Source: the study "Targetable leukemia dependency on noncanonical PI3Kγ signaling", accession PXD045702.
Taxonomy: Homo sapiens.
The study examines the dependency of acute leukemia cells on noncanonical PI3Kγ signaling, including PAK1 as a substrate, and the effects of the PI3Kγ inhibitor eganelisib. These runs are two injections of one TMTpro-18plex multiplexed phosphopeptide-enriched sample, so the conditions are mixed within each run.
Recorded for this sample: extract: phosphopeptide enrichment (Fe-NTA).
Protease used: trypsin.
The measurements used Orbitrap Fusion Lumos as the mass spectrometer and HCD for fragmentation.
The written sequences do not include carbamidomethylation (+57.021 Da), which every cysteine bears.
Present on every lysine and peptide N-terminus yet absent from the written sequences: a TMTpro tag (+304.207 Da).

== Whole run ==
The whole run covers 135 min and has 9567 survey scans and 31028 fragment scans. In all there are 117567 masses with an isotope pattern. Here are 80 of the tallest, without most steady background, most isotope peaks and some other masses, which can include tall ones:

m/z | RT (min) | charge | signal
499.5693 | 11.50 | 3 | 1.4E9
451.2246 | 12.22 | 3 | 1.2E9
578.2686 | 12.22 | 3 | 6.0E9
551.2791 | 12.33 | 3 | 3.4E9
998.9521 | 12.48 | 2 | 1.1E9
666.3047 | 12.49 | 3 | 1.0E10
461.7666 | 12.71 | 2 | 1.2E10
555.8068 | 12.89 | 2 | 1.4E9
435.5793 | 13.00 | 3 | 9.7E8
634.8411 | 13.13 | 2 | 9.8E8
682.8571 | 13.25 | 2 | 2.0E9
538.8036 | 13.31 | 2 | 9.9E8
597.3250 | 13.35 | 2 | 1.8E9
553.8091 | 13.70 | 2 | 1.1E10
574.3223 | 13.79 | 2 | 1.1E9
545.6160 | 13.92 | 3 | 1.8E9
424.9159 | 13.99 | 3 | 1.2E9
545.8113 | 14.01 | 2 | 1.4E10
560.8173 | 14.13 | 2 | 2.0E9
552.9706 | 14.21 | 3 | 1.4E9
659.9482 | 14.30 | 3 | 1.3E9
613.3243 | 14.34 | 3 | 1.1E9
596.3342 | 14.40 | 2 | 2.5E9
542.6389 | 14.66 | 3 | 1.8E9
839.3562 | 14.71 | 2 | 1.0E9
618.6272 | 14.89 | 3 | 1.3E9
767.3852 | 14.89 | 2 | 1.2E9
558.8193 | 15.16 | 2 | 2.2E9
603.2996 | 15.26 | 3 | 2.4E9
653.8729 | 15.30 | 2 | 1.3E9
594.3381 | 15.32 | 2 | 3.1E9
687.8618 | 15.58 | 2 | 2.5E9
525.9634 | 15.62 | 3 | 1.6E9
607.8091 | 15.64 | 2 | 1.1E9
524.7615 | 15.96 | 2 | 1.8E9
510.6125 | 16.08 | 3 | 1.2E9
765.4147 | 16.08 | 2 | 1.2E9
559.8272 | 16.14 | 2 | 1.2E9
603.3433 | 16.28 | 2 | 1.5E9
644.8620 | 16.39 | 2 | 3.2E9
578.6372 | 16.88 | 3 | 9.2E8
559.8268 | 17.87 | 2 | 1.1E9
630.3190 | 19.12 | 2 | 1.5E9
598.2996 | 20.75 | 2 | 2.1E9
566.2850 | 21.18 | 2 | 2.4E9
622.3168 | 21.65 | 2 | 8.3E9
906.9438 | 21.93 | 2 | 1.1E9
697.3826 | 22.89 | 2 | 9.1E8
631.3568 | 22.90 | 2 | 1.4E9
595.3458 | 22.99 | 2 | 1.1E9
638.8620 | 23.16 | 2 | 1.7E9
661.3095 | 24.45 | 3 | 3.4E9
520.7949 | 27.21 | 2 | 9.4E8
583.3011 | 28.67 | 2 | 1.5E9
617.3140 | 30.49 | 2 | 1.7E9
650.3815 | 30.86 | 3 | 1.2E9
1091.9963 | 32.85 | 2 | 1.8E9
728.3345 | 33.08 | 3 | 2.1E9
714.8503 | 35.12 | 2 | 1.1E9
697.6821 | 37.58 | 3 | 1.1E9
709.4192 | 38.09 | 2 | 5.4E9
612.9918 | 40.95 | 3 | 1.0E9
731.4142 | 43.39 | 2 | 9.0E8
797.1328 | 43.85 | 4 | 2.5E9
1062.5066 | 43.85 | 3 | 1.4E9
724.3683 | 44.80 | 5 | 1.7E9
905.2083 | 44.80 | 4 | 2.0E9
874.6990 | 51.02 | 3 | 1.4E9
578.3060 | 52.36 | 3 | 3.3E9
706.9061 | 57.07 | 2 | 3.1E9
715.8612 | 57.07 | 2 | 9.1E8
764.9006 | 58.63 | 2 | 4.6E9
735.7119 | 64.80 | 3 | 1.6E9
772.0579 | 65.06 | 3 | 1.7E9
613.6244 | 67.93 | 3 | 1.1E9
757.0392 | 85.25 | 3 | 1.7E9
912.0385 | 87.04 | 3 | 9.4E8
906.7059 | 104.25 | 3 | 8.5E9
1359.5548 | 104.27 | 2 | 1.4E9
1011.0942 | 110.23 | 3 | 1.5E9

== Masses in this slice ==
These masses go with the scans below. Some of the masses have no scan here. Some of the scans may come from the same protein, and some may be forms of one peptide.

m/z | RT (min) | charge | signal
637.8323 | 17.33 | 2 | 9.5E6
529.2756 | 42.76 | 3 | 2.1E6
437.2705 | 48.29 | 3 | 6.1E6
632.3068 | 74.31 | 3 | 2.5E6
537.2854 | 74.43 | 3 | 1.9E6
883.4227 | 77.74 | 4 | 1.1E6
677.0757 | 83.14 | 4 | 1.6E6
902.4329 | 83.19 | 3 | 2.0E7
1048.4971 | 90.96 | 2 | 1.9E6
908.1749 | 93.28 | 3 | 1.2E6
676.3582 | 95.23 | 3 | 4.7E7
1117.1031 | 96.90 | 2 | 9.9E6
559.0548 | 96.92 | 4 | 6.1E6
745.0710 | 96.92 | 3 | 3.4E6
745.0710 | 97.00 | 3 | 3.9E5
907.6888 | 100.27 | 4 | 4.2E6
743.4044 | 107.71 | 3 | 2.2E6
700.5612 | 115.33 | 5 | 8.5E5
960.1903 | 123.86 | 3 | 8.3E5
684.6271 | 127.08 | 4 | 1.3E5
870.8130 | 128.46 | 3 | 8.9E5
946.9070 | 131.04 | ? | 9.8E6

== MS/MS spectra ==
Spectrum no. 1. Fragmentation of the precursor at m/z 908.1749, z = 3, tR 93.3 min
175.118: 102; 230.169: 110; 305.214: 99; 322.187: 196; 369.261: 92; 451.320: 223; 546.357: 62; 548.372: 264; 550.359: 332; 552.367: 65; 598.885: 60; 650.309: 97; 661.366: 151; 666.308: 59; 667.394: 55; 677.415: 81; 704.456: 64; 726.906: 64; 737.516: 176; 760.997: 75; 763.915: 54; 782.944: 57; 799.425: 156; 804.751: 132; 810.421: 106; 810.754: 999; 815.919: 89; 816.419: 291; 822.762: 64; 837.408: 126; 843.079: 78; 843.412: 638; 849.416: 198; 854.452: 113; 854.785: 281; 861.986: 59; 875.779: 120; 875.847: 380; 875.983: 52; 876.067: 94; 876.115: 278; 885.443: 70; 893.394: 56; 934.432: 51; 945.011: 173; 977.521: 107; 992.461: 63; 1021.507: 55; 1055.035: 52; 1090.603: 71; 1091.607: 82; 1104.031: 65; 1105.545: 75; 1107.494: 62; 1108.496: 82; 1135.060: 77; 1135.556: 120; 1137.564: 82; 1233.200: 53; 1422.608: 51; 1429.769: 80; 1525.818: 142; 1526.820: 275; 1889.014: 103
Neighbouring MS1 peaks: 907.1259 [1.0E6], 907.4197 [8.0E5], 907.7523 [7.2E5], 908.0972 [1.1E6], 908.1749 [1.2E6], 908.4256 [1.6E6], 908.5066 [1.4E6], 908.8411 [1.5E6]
Candidate sequences:
1) KPPVS[+79.9663]PPLLLVQDSETTGR - probable, 90%
Source protein: Structure-specific endonuclease subunit SLX4 (SLX4, Q8IY92)
Peak assignments: 175.118 [y1], 305.214 [intact tag], 369.261 [b1++], 550.359 [b5-H3PO4++], 598.885 [b6-H3PO4++], 650.309 [y6], 737.516 [b1], 893.394 [y8], 992.461 [y9], 1105.545 [y10], 1525.818 [y14]

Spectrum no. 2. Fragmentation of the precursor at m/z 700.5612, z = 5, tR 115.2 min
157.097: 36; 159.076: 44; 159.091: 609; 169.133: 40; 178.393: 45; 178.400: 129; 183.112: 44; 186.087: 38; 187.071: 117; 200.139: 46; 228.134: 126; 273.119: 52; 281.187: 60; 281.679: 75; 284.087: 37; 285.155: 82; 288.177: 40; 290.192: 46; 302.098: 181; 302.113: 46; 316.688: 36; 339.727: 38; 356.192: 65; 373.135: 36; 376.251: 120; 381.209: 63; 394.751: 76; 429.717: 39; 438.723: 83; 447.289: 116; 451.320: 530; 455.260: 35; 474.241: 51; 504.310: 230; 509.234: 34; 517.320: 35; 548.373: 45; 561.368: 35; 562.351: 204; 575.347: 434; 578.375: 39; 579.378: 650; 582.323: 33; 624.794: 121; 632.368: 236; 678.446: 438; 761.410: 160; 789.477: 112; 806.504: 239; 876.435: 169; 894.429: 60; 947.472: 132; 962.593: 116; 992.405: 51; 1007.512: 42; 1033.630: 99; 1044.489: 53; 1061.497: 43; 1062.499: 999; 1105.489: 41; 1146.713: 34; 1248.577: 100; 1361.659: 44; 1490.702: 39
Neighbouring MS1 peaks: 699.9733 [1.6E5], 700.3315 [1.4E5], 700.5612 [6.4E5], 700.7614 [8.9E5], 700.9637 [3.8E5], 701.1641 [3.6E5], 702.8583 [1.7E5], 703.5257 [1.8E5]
Candidate sequences:
1) AAGAGEDADWLEGGS[+79.9663]PVSGQLLAGVQVQK - likely, 80%
2) AAGAGEDADWLEGGSPVS[+79.9663]GQLLAGVQVQK - unlikely, 15%
Localization is not certain.
Source protein: Structure-specific endonuclease subunit SLX4 (SLX4, Q8IY92)
Peak assignments under the best match: 157.097 [internal GV], 159.076 [internal GE-CO], 159.091 [Imm-W], 186.087 [internal GQ], 187.071 [internal GE], 200.139 [internal VQ-CO], 228.134 [internal VQ], 273.119 [internal SGQ], 281.679 [y2-NH3++], 284.087 [internal GED-H2O], 285.155 [internal GVQ], 290.192 [y2++], 302.098 [internal GED], 302.113 [internal DW], 339.727 [y3++], 356.192 [internal QVQ], 373.135 [internal AGED], 376.251 [b1], 447.289 [b2], 451.320 [y1], 455.260 [internal VQVQ], 504.310 [b3], 517.320 [y7++], 561.368 [y2-H2O], 562.351 [y2-NH3], 575.347 [b4], 579.378 [y2], 582.323 [internal PVSGQL], 632.368 [b5], 678.446 [y3], 761.410 [b6], 789.477 [y4-NH3], 806.504 [y4], 876.435 [b7], 947.472 [b8], 962.593 [y6], 1033.630 [y7], 1044.489 [b9-H2O], 1062.499 [b9], 1146.713 [y8], 1248.577 [b10], 1361.659 [b11], 1490.702 [b12]

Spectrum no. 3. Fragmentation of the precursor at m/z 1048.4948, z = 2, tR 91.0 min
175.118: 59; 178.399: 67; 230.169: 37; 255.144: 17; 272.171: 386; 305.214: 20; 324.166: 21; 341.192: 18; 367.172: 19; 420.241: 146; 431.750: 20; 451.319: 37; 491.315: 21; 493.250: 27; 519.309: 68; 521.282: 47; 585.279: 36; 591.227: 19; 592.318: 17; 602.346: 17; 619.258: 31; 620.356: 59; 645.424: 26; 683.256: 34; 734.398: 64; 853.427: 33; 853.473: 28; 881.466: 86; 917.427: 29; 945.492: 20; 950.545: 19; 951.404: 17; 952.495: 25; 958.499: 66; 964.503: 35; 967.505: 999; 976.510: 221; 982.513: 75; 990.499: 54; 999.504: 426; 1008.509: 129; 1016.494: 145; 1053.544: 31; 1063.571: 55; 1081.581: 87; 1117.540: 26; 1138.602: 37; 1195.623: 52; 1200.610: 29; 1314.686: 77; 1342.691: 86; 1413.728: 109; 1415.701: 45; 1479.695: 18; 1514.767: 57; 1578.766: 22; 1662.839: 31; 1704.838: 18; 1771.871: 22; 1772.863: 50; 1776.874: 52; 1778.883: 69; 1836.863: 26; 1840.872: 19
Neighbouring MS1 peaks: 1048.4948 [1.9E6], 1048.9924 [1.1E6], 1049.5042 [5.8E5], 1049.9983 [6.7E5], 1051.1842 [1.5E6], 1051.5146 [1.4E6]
Candidate sequences:
1) DVTNFTVGGFAPM[+15.9949]S[+79.9663]PR - confident, 99%
Source protein: Transcription elongation factor SPT5 (SUPT5H, O00267)
Peak assignments: 175.118 [y1], 255.144 [y2-NH3], 272.171 [y2], 305.214 [intact tag], 341.192 [y3-H3PO4], 420.241 [b1], 491.315 [a2], 519.309 [b2], 585.279 [y5-H3PO4], 602.346 [b3-H2O], 619.258 [y5-CH4SO], 620.356 [b3], 683.256 [y5], 734.398 [b4], 853.473 [a5], 881.466 [b5], 917.427 [y9-H3PO4], 951.404 [y9-CH4SO], 964.503 [b6-H2O], 982.513 [b6], 999.504 [prec-H3PO4++], 1016.494 [y10-H3PO4], 1063.571 [b7-H2O], 1081.581 [b7], 1117.540 [y11-H3PO4], 1138.602 [b8], 1195.623 [b9], 1342.691 [b10], 1413.728 [b11], 1479.695 [y14-H3PO4], 1578.766 [y15-H3PO4]

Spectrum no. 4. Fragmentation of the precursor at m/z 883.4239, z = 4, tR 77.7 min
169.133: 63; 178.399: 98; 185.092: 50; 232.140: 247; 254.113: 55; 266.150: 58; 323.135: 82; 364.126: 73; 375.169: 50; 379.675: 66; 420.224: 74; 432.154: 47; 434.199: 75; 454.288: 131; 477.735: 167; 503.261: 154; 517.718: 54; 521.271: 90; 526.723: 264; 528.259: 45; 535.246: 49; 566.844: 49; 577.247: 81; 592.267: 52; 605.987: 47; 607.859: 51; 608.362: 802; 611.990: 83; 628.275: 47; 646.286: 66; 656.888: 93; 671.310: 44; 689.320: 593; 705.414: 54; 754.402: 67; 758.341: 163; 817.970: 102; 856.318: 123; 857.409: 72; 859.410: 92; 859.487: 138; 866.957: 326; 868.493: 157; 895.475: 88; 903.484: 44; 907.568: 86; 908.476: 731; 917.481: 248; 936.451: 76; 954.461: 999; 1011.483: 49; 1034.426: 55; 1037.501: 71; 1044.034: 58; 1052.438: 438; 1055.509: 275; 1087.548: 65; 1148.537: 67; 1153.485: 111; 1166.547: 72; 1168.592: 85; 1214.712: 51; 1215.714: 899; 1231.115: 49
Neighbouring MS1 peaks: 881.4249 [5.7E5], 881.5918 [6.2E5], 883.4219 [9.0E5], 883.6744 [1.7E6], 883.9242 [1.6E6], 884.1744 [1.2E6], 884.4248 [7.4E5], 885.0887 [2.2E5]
Candidate sequences:
1) FSVIRPQT[+79.9663]PPPQTPSSCLTPVS[+79.9663]PGTSDGR - confident, 99%
Source protein: Structure-specific endonuclease subunit SLX4 (SLX4, Q8IY92)
Peak assignments: 185.092 [internal PS], 232.140 [y2], 364.126 [internal PVS[+79.9663]], 375.169 [internal CLT], 379.675 [y8-H3PO4++], 420.224 [internal PPPQ], 432.154 [internal PSSC], 434.199 [y4], 454.288 [b5++], 477.735 [y10-H3PO4++], 517.718 [y10-H2O++], 521.271 [internal PPPQT], 526.723 [y10++], 528.259 [y11-H3PO4++], 535.246 [y5], 566.844 [b7++], 577.247 [y11++], 592.267 [y6], 608.362 [b8-H3PO4++], 646.286 [internal PSSCLT], 656.888 [b9-H3PO4++], 671.310 [y7-H2O], 689.320 [y7], 705.414 [b10-H3PO4++], 754.402 [b10++], 758.341 [y8-H3PO4], 817.970 [b12-H3PO4++], 856.318 [y8], 857.409 [y9-H3PO4], 866.957 [b12++], 868.493 [b13-H3PO4++], 907.568 [b5], 908.476 [b13-H2O++], 917.481 [b13++], 954.461 [y10-H3PO4], 1034.426 [y10-H2O], 1044.034 [b16-H2O++], 1052.438 [y10], 1055.509 [y11-H3PO4], 1153.485 [y11], 1168.592 [y12-H3PO4], 1215.714 [b8-H3PO4], 1231.115 [b19-H2O++]

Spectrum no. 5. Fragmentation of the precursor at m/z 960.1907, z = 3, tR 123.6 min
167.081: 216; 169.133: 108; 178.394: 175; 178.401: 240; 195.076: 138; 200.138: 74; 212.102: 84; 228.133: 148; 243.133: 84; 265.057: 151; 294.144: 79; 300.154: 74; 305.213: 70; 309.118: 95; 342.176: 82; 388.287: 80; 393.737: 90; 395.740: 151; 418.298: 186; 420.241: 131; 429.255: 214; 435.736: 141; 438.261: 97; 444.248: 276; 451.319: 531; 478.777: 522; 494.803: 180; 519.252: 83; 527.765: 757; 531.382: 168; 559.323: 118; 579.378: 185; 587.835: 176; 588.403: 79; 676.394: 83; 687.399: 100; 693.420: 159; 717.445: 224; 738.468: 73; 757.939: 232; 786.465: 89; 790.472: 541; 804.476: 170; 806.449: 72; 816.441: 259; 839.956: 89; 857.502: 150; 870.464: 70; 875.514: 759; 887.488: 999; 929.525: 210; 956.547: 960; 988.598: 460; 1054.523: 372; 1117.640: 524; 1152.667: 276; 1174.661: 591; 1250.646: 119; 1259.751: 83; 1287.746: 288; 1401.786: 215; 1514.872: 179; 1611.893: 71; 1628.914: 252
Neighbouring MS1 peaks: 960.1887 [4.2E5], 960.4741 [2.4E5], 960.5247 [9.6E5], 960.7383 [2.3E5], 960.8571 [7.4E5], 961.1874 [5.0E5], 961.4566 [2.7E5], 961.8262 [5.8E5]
Candidate sequences:
1) LLGESALEGINLNPVPS[+79.9663]PNQK - confident, 99%
Source protein: DNA cross-link repair 1A protein (DCLRE1A, Q6PJP8)
Peak assignments: 200.138 [internal IN-CO], 212.102 [internal NP], 228.133 [internal IN], 243.133 [internal LE], 265.057 [internal PS[+79.9663]], 300.154 [internal LGE], 305.213 [intact tag], 342.176 [internal NLN], 395.740 [y4++], 418.298 [b1], 451.319 [y1], 478.777 [y6-H3PO4++], 519.252 [y6-NH3++], 527.765 [y6++], 531.382 [b2], 579.378 [y2], 588.403 [b3], 676.394 [y3-NH3], 693.420 [y3], 717.445 [b4], 786.465 [b5-H2O], 790.472 [y4], 804.476 [b5], 857.502 [b6-H2O], 875.514 [b6], 956.547 [y6-H3PO4], 988.598 [b7], 1054.523 [y6], 1117.640 [b8], 1152.667 [y8-H3PO4], 1174.661 [b9], 1250.646 [y8], 1259.751 [a10], 1287.746 [b10], 1401.786 [b11], 1514.872 [b12], 1611.893 [b13-NH3], 1628.914 [b13]

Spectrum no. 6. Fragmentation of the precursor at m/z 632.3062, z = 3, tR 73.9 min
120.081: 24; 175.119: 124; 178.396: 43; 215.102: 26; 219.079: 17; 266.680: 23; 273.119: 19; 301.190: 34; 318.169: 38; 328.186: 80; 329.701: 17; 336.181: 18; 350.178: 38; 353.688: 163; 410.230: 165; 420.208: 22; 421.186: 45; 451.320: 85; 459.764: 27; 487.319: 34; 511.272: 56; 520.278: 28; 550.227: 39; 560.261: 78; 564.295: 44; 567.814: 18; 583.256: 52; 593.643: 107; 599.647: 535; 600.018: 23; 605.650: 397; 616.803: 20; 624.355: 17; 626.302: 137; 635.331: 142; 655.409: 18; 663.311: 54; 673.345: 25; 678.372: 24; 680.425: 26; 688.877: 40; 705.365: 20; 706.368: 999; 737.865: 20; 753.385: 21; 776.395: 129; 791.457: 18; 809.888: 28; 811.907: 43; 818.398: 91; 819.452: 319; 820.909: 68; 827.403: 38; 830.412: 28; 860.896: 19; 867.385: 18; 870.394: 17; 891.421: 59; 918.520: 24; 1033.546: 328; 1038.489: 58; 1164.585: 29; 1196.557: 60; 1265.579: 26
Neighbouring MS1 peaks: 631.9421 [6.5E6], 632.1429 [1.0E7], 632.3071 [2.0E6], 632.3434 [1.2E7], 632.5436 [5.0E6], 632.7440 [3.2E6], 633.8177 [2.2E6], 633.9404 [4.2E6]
Candidate sequences:
1) ARS[+79.9663]GTFDLLEMDR - confident, 99%
Source protein: 4'-phosphopantetheine phosphatase (PANK4, Q9NVE7)
Peak assignments: 120.081 [Imm-F], 175.119 [y1], 266.680 [b2++], 273.119 [y2-NH3], 301.190 [b3-H3PO4++], 329.701 [b4-H3PO4++], 350.178 [b3++], 420.208 [b5-H2O++], 421.186 [y3], 511.272 [b7-H3PO4++], 550.227 [y4], 560.261 [b7++], 567.814 [b8-H3PO4++], 599.647 [prec-H3PO4+++], 616.803 [b8++], 624.355 [b9-H3PO4++], 626.302 [prec-H2O+++], 663.311 [y5], 673.345 [b9++], 688.877 [b10-H3PO4++], 737.865 [b10++], 776.395 [y6], 811.907 [b12-H3PO4++], 860.896 [b12++], 891.421 [y7], 1038.489 [y8], 1196.557 [y10], 1265.579 [y11-H3PO4]

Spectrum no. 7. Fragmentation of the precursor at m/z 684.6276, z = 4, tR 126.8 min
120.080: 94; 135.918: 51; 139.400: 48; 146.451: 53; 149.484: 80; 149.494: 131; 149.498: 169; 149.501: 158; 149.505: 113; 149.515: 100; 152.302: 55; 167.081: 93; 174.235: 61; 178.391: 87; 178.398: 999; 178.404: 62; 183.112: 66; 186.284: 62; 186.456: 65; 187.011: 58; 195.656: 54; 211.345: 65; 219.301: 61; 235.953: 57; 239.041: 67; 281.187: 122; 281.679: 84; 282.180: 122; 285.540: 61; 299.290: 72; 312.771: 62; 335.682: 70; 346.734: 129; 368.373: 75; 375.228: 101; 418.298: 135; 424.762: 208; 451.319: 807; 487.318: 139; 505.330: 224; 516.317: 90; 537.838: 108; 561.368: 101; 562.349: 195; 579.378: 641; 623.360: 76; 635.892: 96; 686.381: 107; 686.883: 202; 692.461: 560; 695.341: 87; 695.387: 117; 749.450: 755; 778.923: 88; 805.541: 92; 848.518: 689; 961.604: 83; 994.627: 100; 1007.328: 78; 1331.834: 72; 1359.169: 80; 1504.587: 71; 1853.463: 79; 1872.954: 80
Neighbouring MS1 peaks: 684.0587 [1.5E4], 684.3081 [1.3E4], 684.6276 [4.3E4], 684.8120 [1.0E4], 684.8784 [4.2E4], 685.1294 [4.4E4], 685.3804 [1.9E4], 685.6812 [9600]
Candidate sequences:
1) LSPFVLS[+79.9663]AGSGSPSATSILQK - possible, 60%
2) LSPFVLSAGS[+79.9663]GSPSATSILQK - unlikely, 15%
3) LSPFVLSAGSGS[+79.9663]PSATSILQK - unlikely, 10%
Localization is not certain.
Source protein: Synergin gamma (SYNRG, Q9UMZ2)
Peak assignments under the best match: 120.080 [Imm-F], 239.041 [internal S[+79.9663]A], 281.679 [y2-NH3++], 346.734 [y3++], 418.298 [b1], 451.319 [y1], 487.318 [b2-H2O], 505.330 [b2], 561.368 [y2-H2O], 562.349 [y2-NH3], 579.378 [y2], 692.461 [y3], 749.450 [b4], 805.541 [y4], 848.518 [b5], 961.604 [b6]

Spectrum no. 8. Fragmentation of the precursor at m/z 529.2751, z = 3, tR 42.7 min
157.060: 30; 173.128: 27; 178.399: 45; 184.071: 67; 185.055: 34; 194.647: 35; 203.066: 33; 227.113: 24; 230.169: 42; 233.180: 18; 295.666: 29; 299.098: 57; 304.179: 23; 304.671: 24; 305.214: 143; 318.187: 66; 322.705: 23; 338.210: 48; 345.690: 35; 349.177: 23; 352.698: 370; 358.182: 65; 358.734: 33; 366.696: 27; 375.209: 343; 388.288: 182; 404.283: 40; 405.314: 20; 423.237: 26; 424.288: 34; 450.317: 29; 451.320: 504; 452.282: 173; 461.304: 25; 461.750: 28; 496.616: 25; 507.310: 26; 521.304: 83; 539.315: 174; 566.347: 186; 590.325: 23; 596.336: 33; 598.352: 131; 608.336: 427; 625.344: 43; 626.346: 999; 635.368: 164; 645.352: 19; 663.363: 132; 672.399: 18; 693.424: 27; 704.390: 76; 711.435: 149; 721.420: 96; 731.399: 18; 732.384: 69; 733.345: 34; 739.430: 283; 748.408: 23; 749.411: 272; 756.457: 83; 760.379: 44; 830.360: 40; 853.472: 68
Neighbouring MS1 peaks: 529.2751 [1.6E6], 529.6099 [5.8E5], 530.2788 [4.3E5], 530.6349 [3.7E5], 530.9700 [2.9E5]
Candidate sequences:
1) FSSINS[+79.9663]DK - confident, 99%
Source protein: Synergin gamma (SYNRG, Q9UMZ2)
Peak assignments: 305.214 [intact tag], 318.187 [y3-H3PO4++], 375.209 [y4-H3PO4++], 424.288 [a1], 451.320 [y1], 452.282 [b1], 496.616 [prec-H3PO4+++], 521.304 [b2-H2O], 539.315 [b2], 566.347 [y2], 598.352 [a3], 608.336 [b3-H2O], 626.346 [b3], 635.368 [y3-H3PO4], 711.435 [a4], 721.420 [b4-H2O], 733.345 [y3], 739.430 [b4], 749.411 [y4-H3PO4], 830.360 [y4-NH3], 853.472 [b5]

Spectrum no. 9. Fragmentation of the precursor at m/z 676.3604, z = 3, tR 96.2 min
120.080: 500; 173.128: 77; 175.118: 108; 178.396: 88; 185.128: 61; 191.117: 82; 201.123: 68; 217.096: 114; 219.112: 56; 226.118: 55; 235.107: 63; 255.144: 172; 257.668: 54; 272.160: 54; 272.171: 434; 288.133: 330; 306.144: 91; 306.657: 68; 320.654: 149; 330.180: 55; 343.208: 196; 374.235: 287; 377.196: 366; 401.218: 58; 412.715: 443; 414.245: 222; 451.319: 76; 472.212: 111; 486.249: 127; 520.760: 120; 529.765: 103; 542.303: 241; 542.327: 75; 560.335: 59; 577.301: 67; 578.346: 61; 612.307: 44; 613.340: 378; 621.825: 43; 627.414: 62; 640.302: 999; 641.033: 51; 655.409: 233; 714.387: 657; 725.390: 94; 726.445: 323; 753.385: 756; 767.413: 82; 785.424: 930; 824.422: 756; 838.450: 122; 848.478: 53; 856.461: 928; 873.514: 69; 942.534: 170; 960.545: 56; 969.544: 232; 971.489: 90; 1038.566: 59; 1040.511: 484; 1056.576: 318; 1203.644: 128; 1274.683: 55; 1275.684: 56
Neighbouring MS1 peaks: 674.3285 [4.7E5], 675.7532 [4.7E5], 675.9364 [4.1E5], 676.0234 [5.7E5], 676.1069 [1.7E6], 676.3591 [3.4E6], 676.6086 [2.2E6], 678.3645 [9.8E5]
Candidate sequences:
1) S[+79.9663]PALAFSLAATAQAAPR - confident, 99%
Source protein: KH domain-containing RNA-binding protein QKI (QKI, Q96PU8)
Peak assignments: 120.080 [Imm-F], 173.128 [internal SL-CO], 175.118 [y1], 185.128 [internal AL], 191.117 [internal AF-CO], 201.123 [internal SL], 217.096 [internal FS-H2O], 219.112 [internal AF], 235.107 [internal FS], 255.144 [y2-NH3], 272.160 [internal SLA], 272.171 [y2], 288.133 [internal AFS-H2O], 306.144 [internal AFS], 343.208 [y3], 414.245 [y4], 472.212 [b1], 542.303 [y5], 542.327 [b3-H3PO4], 612.307 [a3], 613.340 [y6], 640.302 [b3], 655.409 [b4-H3PO4], 714.387 [y7], 725.390 [a4], 726.445 [b5-H3PO4], 753.385 [b4], 767.413 [y8-H2O], 785.424 [y8], 824.422 [b5], 838.450 [y9-H2O], 856.461 [y9], 873.514 [b6-H3PO4], 960.545 [b7-H3PO4], 969.544 [y10], 971.489 [b6], 1038.566 [y11-H2O], 1040.511 [b7-H2O], 1056.576 [y11], 1203.644 [y12], 1274.683 [y13], 1275.684 [y13 isotope]

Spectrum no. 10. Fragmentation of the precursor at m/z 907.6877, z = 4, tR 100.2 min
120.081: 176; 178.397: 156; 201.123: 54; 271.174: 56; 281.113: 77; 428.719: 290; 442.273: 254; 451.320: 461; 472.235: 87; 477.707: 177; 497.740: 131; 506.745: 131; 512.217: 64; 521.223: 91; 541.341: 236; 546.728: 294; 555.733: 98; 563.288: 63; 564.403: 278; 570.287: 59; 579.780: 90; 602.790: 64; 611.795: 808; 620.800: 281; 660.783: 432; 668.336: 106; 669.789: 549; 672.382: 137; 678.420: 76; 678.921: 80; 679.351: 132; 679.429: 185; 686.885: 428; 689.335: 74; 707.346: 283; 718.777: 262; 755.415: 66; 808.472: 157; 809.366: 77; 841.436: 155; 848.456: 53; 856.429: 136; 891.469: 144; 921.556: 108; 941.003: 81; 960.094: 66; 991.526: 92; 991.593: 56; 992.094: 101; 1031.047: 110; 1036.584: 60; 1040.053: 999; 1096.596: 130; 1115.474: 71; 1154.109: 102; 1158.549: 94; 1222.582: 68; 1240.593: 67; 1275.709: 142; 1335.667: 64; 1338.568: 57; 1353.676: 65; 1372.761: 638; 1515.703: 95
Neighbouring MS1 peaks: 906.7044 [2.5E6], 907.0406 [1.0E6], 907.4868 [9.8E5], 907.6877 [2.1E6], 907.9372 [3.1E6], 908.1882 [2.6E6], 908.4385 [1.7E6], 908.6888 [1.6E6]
Candidate sequences:
1) HVMS[+79.9663]DSS[+79.9663]LDLPTVSGQHPPAADIEDLK - probable, 85%
2) HVMS[+79.9663]DS[+79.9663]SLDLPTVSGQHPPAADIEDLK - unlikely, 10%
Localization is not certain.
Source protein: Synergin gamma (SYNRG, Q9UMZ2)
Peak assignments under the best match: 201.123 [internal TV], 271.174 [b2++], 428.719 [b5-H3PO4++], 442.273 [b1], 451.320 [y1], 472.235 [b6-H3PO4++], 477.707 [b5++], 512.217 [b6-H2O++], 521.223 [b6++], 541.341 [b2], 555.733 [b7-H3PO4++], 564.403 [y2], 570.287 [internal PTVSGQ], 669.789 [b9-H3PO4++], 672.382 [b3], 679.429 [y3], 686.885 [y10++], 718.777 [b9++], 755.415 [y11++], 808.472 [y4], 856.429 [b5-H3PO4], 891.469 [y14++], 921.556 [y5], 941.003 [y15++], 991.526 [y16++], 1031.047 [y17-H2O++], 1036.584 [y6], 1040.053 [y17++], 1096.596 [y18++], 1154.109 [y19++], 1275.709 [y9], 1338.568 [b9-H3PO4], 1372.761 [y10]

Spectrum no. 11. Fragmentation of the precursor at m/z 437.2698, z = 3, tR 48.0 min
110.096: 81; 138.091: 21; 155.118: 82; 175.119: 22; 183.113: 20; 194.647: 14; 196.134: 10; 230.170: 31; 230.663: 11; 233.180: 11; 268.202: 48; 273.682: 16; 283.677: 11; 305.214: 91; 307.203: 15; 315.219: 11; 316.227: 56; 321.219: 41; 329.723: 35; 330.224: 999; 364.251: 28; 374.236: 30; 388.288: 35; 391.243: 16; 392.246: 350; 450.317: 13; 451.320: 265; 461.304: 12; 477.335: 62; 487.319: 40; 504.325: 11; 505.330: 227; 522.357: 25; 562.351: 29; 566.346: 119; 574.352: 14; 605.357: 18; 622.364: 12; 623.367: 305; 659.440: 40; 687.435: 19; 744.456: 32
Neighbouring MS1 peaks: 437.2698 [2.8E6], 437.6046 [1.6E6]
Candidate sequences:
1) SLS[-18.0106]LGDK - probable, 90%
Source protein: Synergin gamma (SYNRG, Q9UMZ2)
Peak assignments: 155.118 [internal LS[-18.0106]-CO], 183.113 [internal LS[-18.0106]], 283.677 [y2++], 305.214 [intact tag], 364.251 [a1], 392.246 [b1], 451.320 [y1], 477.335 [a2], 487.319 [b2-H2O], 505.330 [b2], 566.346 [y2], 574.352 [b3], 605.357 [y3-H2O], 623.367 [y3], 659.440 [a4], 687.435 [b4], 744.456 [b5]

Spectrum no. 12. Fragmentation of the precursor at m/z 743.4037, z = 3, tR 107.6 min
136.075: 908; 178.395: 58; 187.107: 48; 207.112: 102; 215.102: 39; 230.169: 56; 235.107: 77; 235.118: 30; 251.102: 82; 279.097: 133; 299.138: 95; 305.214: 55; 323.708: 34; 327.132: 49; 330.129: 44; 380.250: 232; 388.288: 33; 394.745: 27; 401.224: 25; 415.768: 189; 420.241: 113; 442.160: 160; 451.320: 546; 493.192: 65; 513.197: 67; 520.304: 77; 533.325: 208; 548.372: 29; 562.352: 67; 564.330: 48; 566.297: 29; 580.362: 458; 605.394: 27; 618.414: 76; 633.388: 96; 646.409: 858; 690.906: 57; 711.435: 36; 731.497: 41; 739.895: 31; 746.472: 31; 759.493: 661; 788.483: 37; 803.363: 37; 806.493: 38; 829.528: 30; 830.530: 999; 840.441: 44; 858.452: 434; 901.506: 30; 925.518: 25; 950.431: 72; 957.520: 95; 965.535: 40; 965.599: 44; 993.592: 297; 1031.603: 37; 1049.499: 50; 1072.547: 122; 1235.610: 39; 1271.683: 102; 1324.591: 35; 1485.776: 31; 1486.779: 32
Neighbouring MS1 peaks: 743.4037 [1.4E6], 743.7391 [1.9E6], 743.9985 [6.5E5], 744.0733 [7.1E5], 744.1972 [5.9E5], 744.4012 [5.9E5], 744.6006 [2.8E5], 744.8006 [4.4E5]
Candidate sequences:
1) DLLIAYYDVDYEK - confident, 99%
Source protein: Protein disulfide-isomerase A3 (PDIA3, P30101)
Peak assignments: 136.075 [Imm-Y], 187.107 [internal DV-CO], 207.112 [internal AY-CO], 215.102 [internal DV], 235.107 [internal AY], 251.102 [internal YD-CO], 279.097 [internal YD], 299.138 [internal YY-CO], 305.214 [intact tag], 327.132 [internal YY], 330.129 [internal DVD], 420.241 [b1], 442.160 [internal YYD], 451.320 [y1], 493.192 [internal YDVD], 513.197 [internal AYYD], 533.325 [b2], 562.352 [y2-H2O], 580.362 [y2], 618.414 [a3], 646.409 [b3], 731.497 [a4], 759.493 [b4], 830.530 [b5], 840.441 [y4-H2O], 858.452 [y4], 957.520 [y5], 965.599 [a6], 993.592 [b6], 1072.547 [y6], 1235.610 [y7], 1271.683 [b8], 1485.776 [b10], 1486.779 [b10 isotope]

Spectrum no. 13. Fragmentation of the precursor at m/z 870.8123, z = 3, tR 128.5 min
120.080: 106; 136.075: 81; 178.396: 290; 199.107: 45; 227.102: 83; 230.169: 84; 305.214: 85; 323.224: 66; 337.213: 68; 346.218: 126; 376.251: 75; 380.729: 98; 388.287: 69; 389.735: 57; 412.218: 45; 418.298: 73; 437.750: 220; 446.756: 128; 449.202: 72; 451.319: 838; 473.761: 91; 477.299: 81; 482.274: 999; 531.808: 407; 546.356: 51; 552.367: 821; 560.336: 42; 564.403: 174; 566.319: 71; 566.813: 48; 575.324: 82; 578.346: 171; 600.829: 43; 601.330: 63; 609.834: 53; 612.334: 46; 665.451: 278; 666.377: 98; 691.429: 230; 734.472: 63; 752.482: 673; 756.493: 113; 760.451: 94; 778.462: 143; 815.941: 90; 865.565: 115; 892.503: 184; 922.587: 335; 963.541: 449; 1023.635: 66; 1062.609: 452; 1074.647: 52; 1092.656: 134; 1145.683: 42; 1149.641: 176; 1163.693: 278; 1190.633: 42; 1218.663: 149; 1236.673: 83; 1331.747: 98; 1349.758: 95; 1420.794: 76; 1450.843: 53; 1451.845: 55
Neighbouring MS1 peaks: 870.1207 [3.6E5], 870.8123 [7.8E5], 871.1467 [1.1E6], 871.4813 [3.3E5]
Candidate sequences:
1) ATTLSNAVSSLAS[+79.9663]TGLSLTK - probable, 95%
Source protein: Phosphatidylinositol-binding clathrin assembly protein (PICALM, Q13492)
Peak assignments: 305.214 [intact tag], 376.251 [b1], 451.319 [y1], 477.299 [b2], 552.367 [y2], 560.336 [b3-H2O], 578.346 [b3], 665.451 [y3], 691.429 [b4], 734.472 [y4-H2O], 752.482 [y4], 760.451 [b5-H2O], 778.462 [b5], 865.565 [y5], 892.503 [b6], 922.587 [y6], 963.541 [b7], 1023.635 [y7], 1062.609 [b8], 1092.656 [y8-H3PO4], 1149.641 [b9], 1163.693 [y9-H3PO4], 1190.633 [y8], 1218.663 [b10-H2O], 1236.673 [b10], 1331.747 [b11-H2O], 1349.758 [b11], 1420.794 [b12], 1450.843 [y12-H3PO4], 1451.845 [y12-H3PO4 isotope]

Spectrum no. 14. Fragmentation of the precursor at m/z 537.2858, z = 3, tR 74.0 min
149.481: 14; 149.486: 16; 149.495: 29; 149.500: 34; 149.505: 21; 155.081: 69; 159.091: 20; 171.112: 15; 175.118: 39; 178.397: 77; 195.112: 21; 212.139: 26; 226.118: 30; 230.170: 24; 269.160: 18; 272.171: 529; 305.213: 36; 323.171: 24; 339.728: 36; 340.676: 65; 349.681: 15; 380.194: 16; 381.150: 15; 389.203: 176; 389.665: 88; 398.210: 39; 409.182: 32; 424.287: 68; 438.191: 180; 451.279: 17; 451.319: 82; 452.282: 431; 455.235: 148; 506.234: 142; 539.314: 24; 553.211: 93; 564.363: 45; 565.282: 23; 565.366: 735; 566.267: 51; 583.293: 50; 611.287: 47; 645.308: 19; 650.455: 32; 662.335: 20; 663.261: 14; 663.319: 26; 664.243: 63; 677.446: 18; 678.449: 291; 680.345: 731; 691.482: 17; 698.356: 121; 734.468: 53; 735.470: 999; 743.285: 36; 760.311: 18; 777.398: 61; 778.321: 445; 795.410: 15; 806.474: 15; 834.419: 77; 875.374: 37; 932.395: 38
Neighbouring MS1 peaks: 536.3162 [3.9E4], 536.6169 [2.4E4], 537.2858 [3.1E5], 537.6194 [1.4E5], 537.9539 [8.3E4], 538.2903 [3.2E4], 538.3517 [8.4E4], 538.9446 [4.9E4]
Candidate sequences:
1) FLLGPPQGGS[+79.9663]PR - confident, 99%
Source protein: Structure-specific endonuclease subunit SLX4 (SLX4, Q8IY92)
Peak assignments: 155.081 [internal GP], 171.112 [internal LG], 175.118 [y1], 195.112 [internal PP], 226.118 [internal PQ], 272.171 [y2], 305.213 [intact tag], 323.171 [internal PPQ], 340.676 [y7-H3PO4++], 380.194 [internal GPPQ], 381.150 [y7-NH3++], 389.203 [y8-H3PO4++], 389.665 [y7++], 398.210 [y4-H3PO4], 424.287 [a1], 438.191 [y8++], 452.282 [b1], 455.235 [y5-H3PO4], 553.211 [y5], 565.366 [b2], 583.293 [y6-H3PO4], 650.455 [a3], 663.261 [y6-H2O], 664.243 [y6-NH3], 678.449 [b3], 680.345 [y7-H3PO4], 735.470 [b4], 760.311 [y7-H2O], 777.398 [y8-H3PO4], 778.321 [y7], 834.419 [y9-H3PO4], 875.374 [y8], 932.395 [y9]

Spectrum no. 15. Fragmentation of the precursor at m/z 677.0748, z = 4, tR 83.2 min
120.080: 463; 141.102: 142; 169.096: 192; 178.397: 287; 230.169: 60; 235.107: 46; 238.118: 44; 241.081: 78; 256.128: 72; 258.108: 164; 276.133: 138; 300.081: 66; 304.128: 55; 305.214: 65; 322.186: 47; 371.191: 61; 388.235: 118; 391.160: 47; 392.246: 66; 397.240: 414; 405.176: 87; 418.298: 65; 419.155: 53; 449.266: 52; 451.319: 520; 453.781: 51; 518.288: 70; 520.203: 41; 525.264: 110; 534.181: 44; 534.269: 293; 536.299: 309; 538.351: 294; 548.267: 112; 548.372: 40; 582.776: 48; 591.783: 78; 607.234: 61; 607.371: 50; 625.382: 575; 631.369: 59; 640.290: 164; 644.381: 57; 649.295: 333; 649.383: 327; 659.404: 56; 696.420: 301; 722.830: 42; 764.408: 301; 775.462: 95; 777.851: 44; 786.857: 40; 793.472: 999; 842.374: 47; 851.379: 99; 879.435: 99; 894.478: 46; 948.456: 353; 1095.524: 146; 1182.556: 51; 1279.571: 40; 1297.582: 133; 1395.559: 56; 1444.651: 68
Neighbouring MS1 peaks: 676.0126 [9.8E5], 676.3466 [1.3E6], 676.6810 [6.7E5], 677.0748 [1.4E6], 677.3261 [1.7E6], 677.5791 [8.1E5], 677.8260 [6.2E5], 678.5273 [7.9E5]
Candidate sequences:
1) SGSLDDS[+79.9663]FSDFQELPASSK - confident, 98%
Source protein: Synergin gamma (SYNRG, Q9UMZ2)
Peak assignments: 120.080 [Imm-F], 141.102 [internal PA-CO], 169.096 [internal PA], 235.107 [internal FS], 238.118 [internal PAS-H2O], 256.128 [internal PAS], 258.108 [internal QE], 276.133 [internal FQ], 305.214 [intact tag], 371.191 [internal QEL], 388.235 [y5-H2O++], 391.160 [internal DFQ], 392.246 [b1], 397.240 [y5++], 405.176 [internal FQE], 449.266 [b2], 451.319 [y1], 453.781 [y6++], 518.288 [b3-H2O], 520.203 [internal DFQE], 536.299 [b3], 538.351 [y2], 607.371 [y3-H2O], 625.382 [y3], 631.369 [b4-H2O], 649.383 [b4], 696.420 [y4], 764.408 [b5], 775.462 [y5-H2O], 793.472 [y5], 879.435 [b6], 948.456 [b7-H3PO4], 1095.524 [b8-H3PO4], 1182.556 [b9-H3PO4], 1297.582 [b10-H3PO4], 1395.559 [b10], 1444.651 [b11-H3PO4]

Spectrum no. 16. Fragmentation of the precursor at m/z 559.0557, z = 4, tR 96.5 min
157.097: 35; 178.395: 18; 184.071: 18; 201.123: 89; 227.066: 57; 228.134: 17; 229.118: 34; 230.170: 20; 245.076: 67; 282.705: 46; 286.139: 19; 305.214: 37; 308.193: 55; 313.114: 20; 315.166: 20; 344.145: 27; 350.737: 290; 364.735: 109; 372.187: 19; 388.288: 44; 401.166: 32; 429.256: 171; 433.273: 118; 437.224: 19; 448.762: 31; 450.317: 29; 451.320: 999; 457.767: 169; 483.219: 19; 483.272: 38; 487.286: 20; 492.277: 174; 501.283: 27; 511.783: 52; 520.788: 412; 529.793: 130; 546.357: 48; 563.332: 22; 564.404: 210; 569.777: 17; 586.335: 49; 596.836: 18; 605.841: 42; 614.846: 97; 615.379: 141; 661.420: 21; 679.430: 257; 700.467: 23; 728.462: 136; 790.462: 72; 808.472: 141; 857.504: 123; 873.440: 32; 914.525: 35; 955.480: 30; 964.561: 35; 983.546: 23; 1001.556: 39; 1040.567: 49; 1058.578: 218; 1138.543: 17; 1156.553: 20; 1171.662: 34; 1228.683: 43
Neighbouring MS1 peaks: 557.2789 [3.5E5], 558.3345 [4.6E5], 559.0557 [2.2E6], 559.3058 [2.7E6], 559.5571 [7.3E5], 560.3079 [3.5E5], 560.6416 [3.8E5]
Candidate sequences:
1) QLS[+79.9663]LEGSGLGVEDLK - confident, 99%
Source protein: Synergin gamma (SYNRG, Q9UMZ2)
Peak assignments: 157.097 [internal GV], 201.123 [internal VE-CO], 227.066 [internal ED-H2O], 228.134 [internal GLG], 229.118 [internal VE], 245.076 [internal ED], 282.705 [y2++], 286.139 [internal GVE], 305.214 [intact tag], 315.166 [internal GSGL], 344.145 [internal VED], 401.166 [internal GVED], 433.273 [b1], 451.320 [y1], 546.357 [b2], 564.404 [y2], 615.379 [b3-H3PO4], 661.420 [y3-H2O], 679.430 [y3], 728.462 [b4-H3PO4], 790.462 [y4-H2O], 808.472 [y4], 857.504 [b5-H3PO4], 914.525 [b6-H3PO4], 955.480 [b5], 964.561 [y6], 1001.556 [b7-H3PO4], 1058.578 [b8-H3PO4], 1138.543 [b8-H2O], 1156.553 [b8], 1171.662 [b9-H3PO4], 1228.683 [b10-H3PO4]

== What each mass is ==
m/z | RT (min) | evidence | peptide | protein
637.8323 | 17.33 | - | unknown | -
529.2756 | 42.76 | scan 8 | FSSINS[+79.9663]DK | SYNRG
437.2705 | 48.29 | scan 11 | SLS[-18.0106]LGDK | SYNRG
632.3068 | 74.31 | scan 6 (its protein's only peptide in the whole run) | ARS[+79.9663]GTFDLLEMDR | PANK4 (rests on one peptide)
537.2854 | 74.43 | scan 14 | FLLGPPQGGS[+79.9663]PR | SLX4
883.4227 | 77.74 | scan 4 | FSVIRPQT[+79.9663]PPPQTPSSCLTPVS[+79.9663]PGTSDGR | SLX4
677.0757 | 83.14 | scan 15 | SGSLDDS[+79.9663]FSDFQELPASSK | SYNRG
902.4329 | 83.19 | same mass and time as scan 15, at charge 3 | SGSLDDS[+79.9663]FSDFQELPASSK | SYNRG
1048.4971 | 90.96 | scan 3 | DVTNFTVGGFAPM[+15.9949]S[+79.9663]PR | SUPT5H
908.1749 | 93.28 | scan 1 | KPPVS[+79.9663]PPLLLVQDSETTGR | SLX4
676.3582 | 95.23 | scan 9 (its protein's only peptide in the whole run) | S[+79.9663]PALAFSLAATAQAAPR | QKI (rests on one peptide)
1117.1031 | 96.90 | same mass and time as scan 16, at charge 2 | QLS[+79.9663]LEGSGLGVEDLK | SYNRG
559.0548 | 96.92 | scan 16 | QLS[+79.9663]LEGSGLGVEDLK | SYNRG
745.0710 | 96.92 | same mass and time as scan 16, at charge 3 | QLS[+79.9663]LEGSGLGVEDLK | SYNRG
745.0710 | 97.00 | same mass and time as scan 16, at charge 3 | QLS[+79.9663]LEGSGLGVEDLK | SYNRG
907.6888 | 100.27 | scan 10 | HVMS[+79.9663]DSS[+79.9663]LDLPTVSGQHPPAADIEDLK (site uncertain) | SYNRG
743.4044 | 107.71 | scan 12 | DLLIAYYDVDYEK | PDIA3
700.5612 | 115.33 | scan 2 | AAGAGEDADWLEGGS[+79.9663]PVSGQLLAGVQVQK (site uncertain) | SLX4
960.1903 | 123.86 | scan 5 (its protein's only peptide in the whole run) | LLGESALEGINLNPVPS[+79.9663]PNQK | DCLRE1A (rests on one peptide)
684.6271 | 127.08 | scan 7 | LSPFVLS[+79.9663]AGSGSPSATSILQK (site uncertain) | SYNRG
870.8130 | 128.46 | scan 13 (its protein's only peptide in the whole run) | ATTLSNAVSSLAS[+79.9663]TGLSLTK | PICALM (rests on one peptide)
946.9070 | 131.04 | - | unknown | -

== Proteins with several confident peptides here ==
- Scans 1, 2, 4 and 14: 4 peptides of Structure-specific endonuclease subunit SLX4 (SLX4, Q8IY92). These scans cover residues 463-481, 870-898, 1035-1046 and 1308-1336 of its 1834 residues.
- Scans 7, 8, 10, 11, 15 and 16: 6 peptides of Synergin gamma (SYNRG, Q9UMZ2). These scans cover residues 467-485, 750-764, 784-791, 849-875, 908-928 and 1073-1079 of its 1314 residues.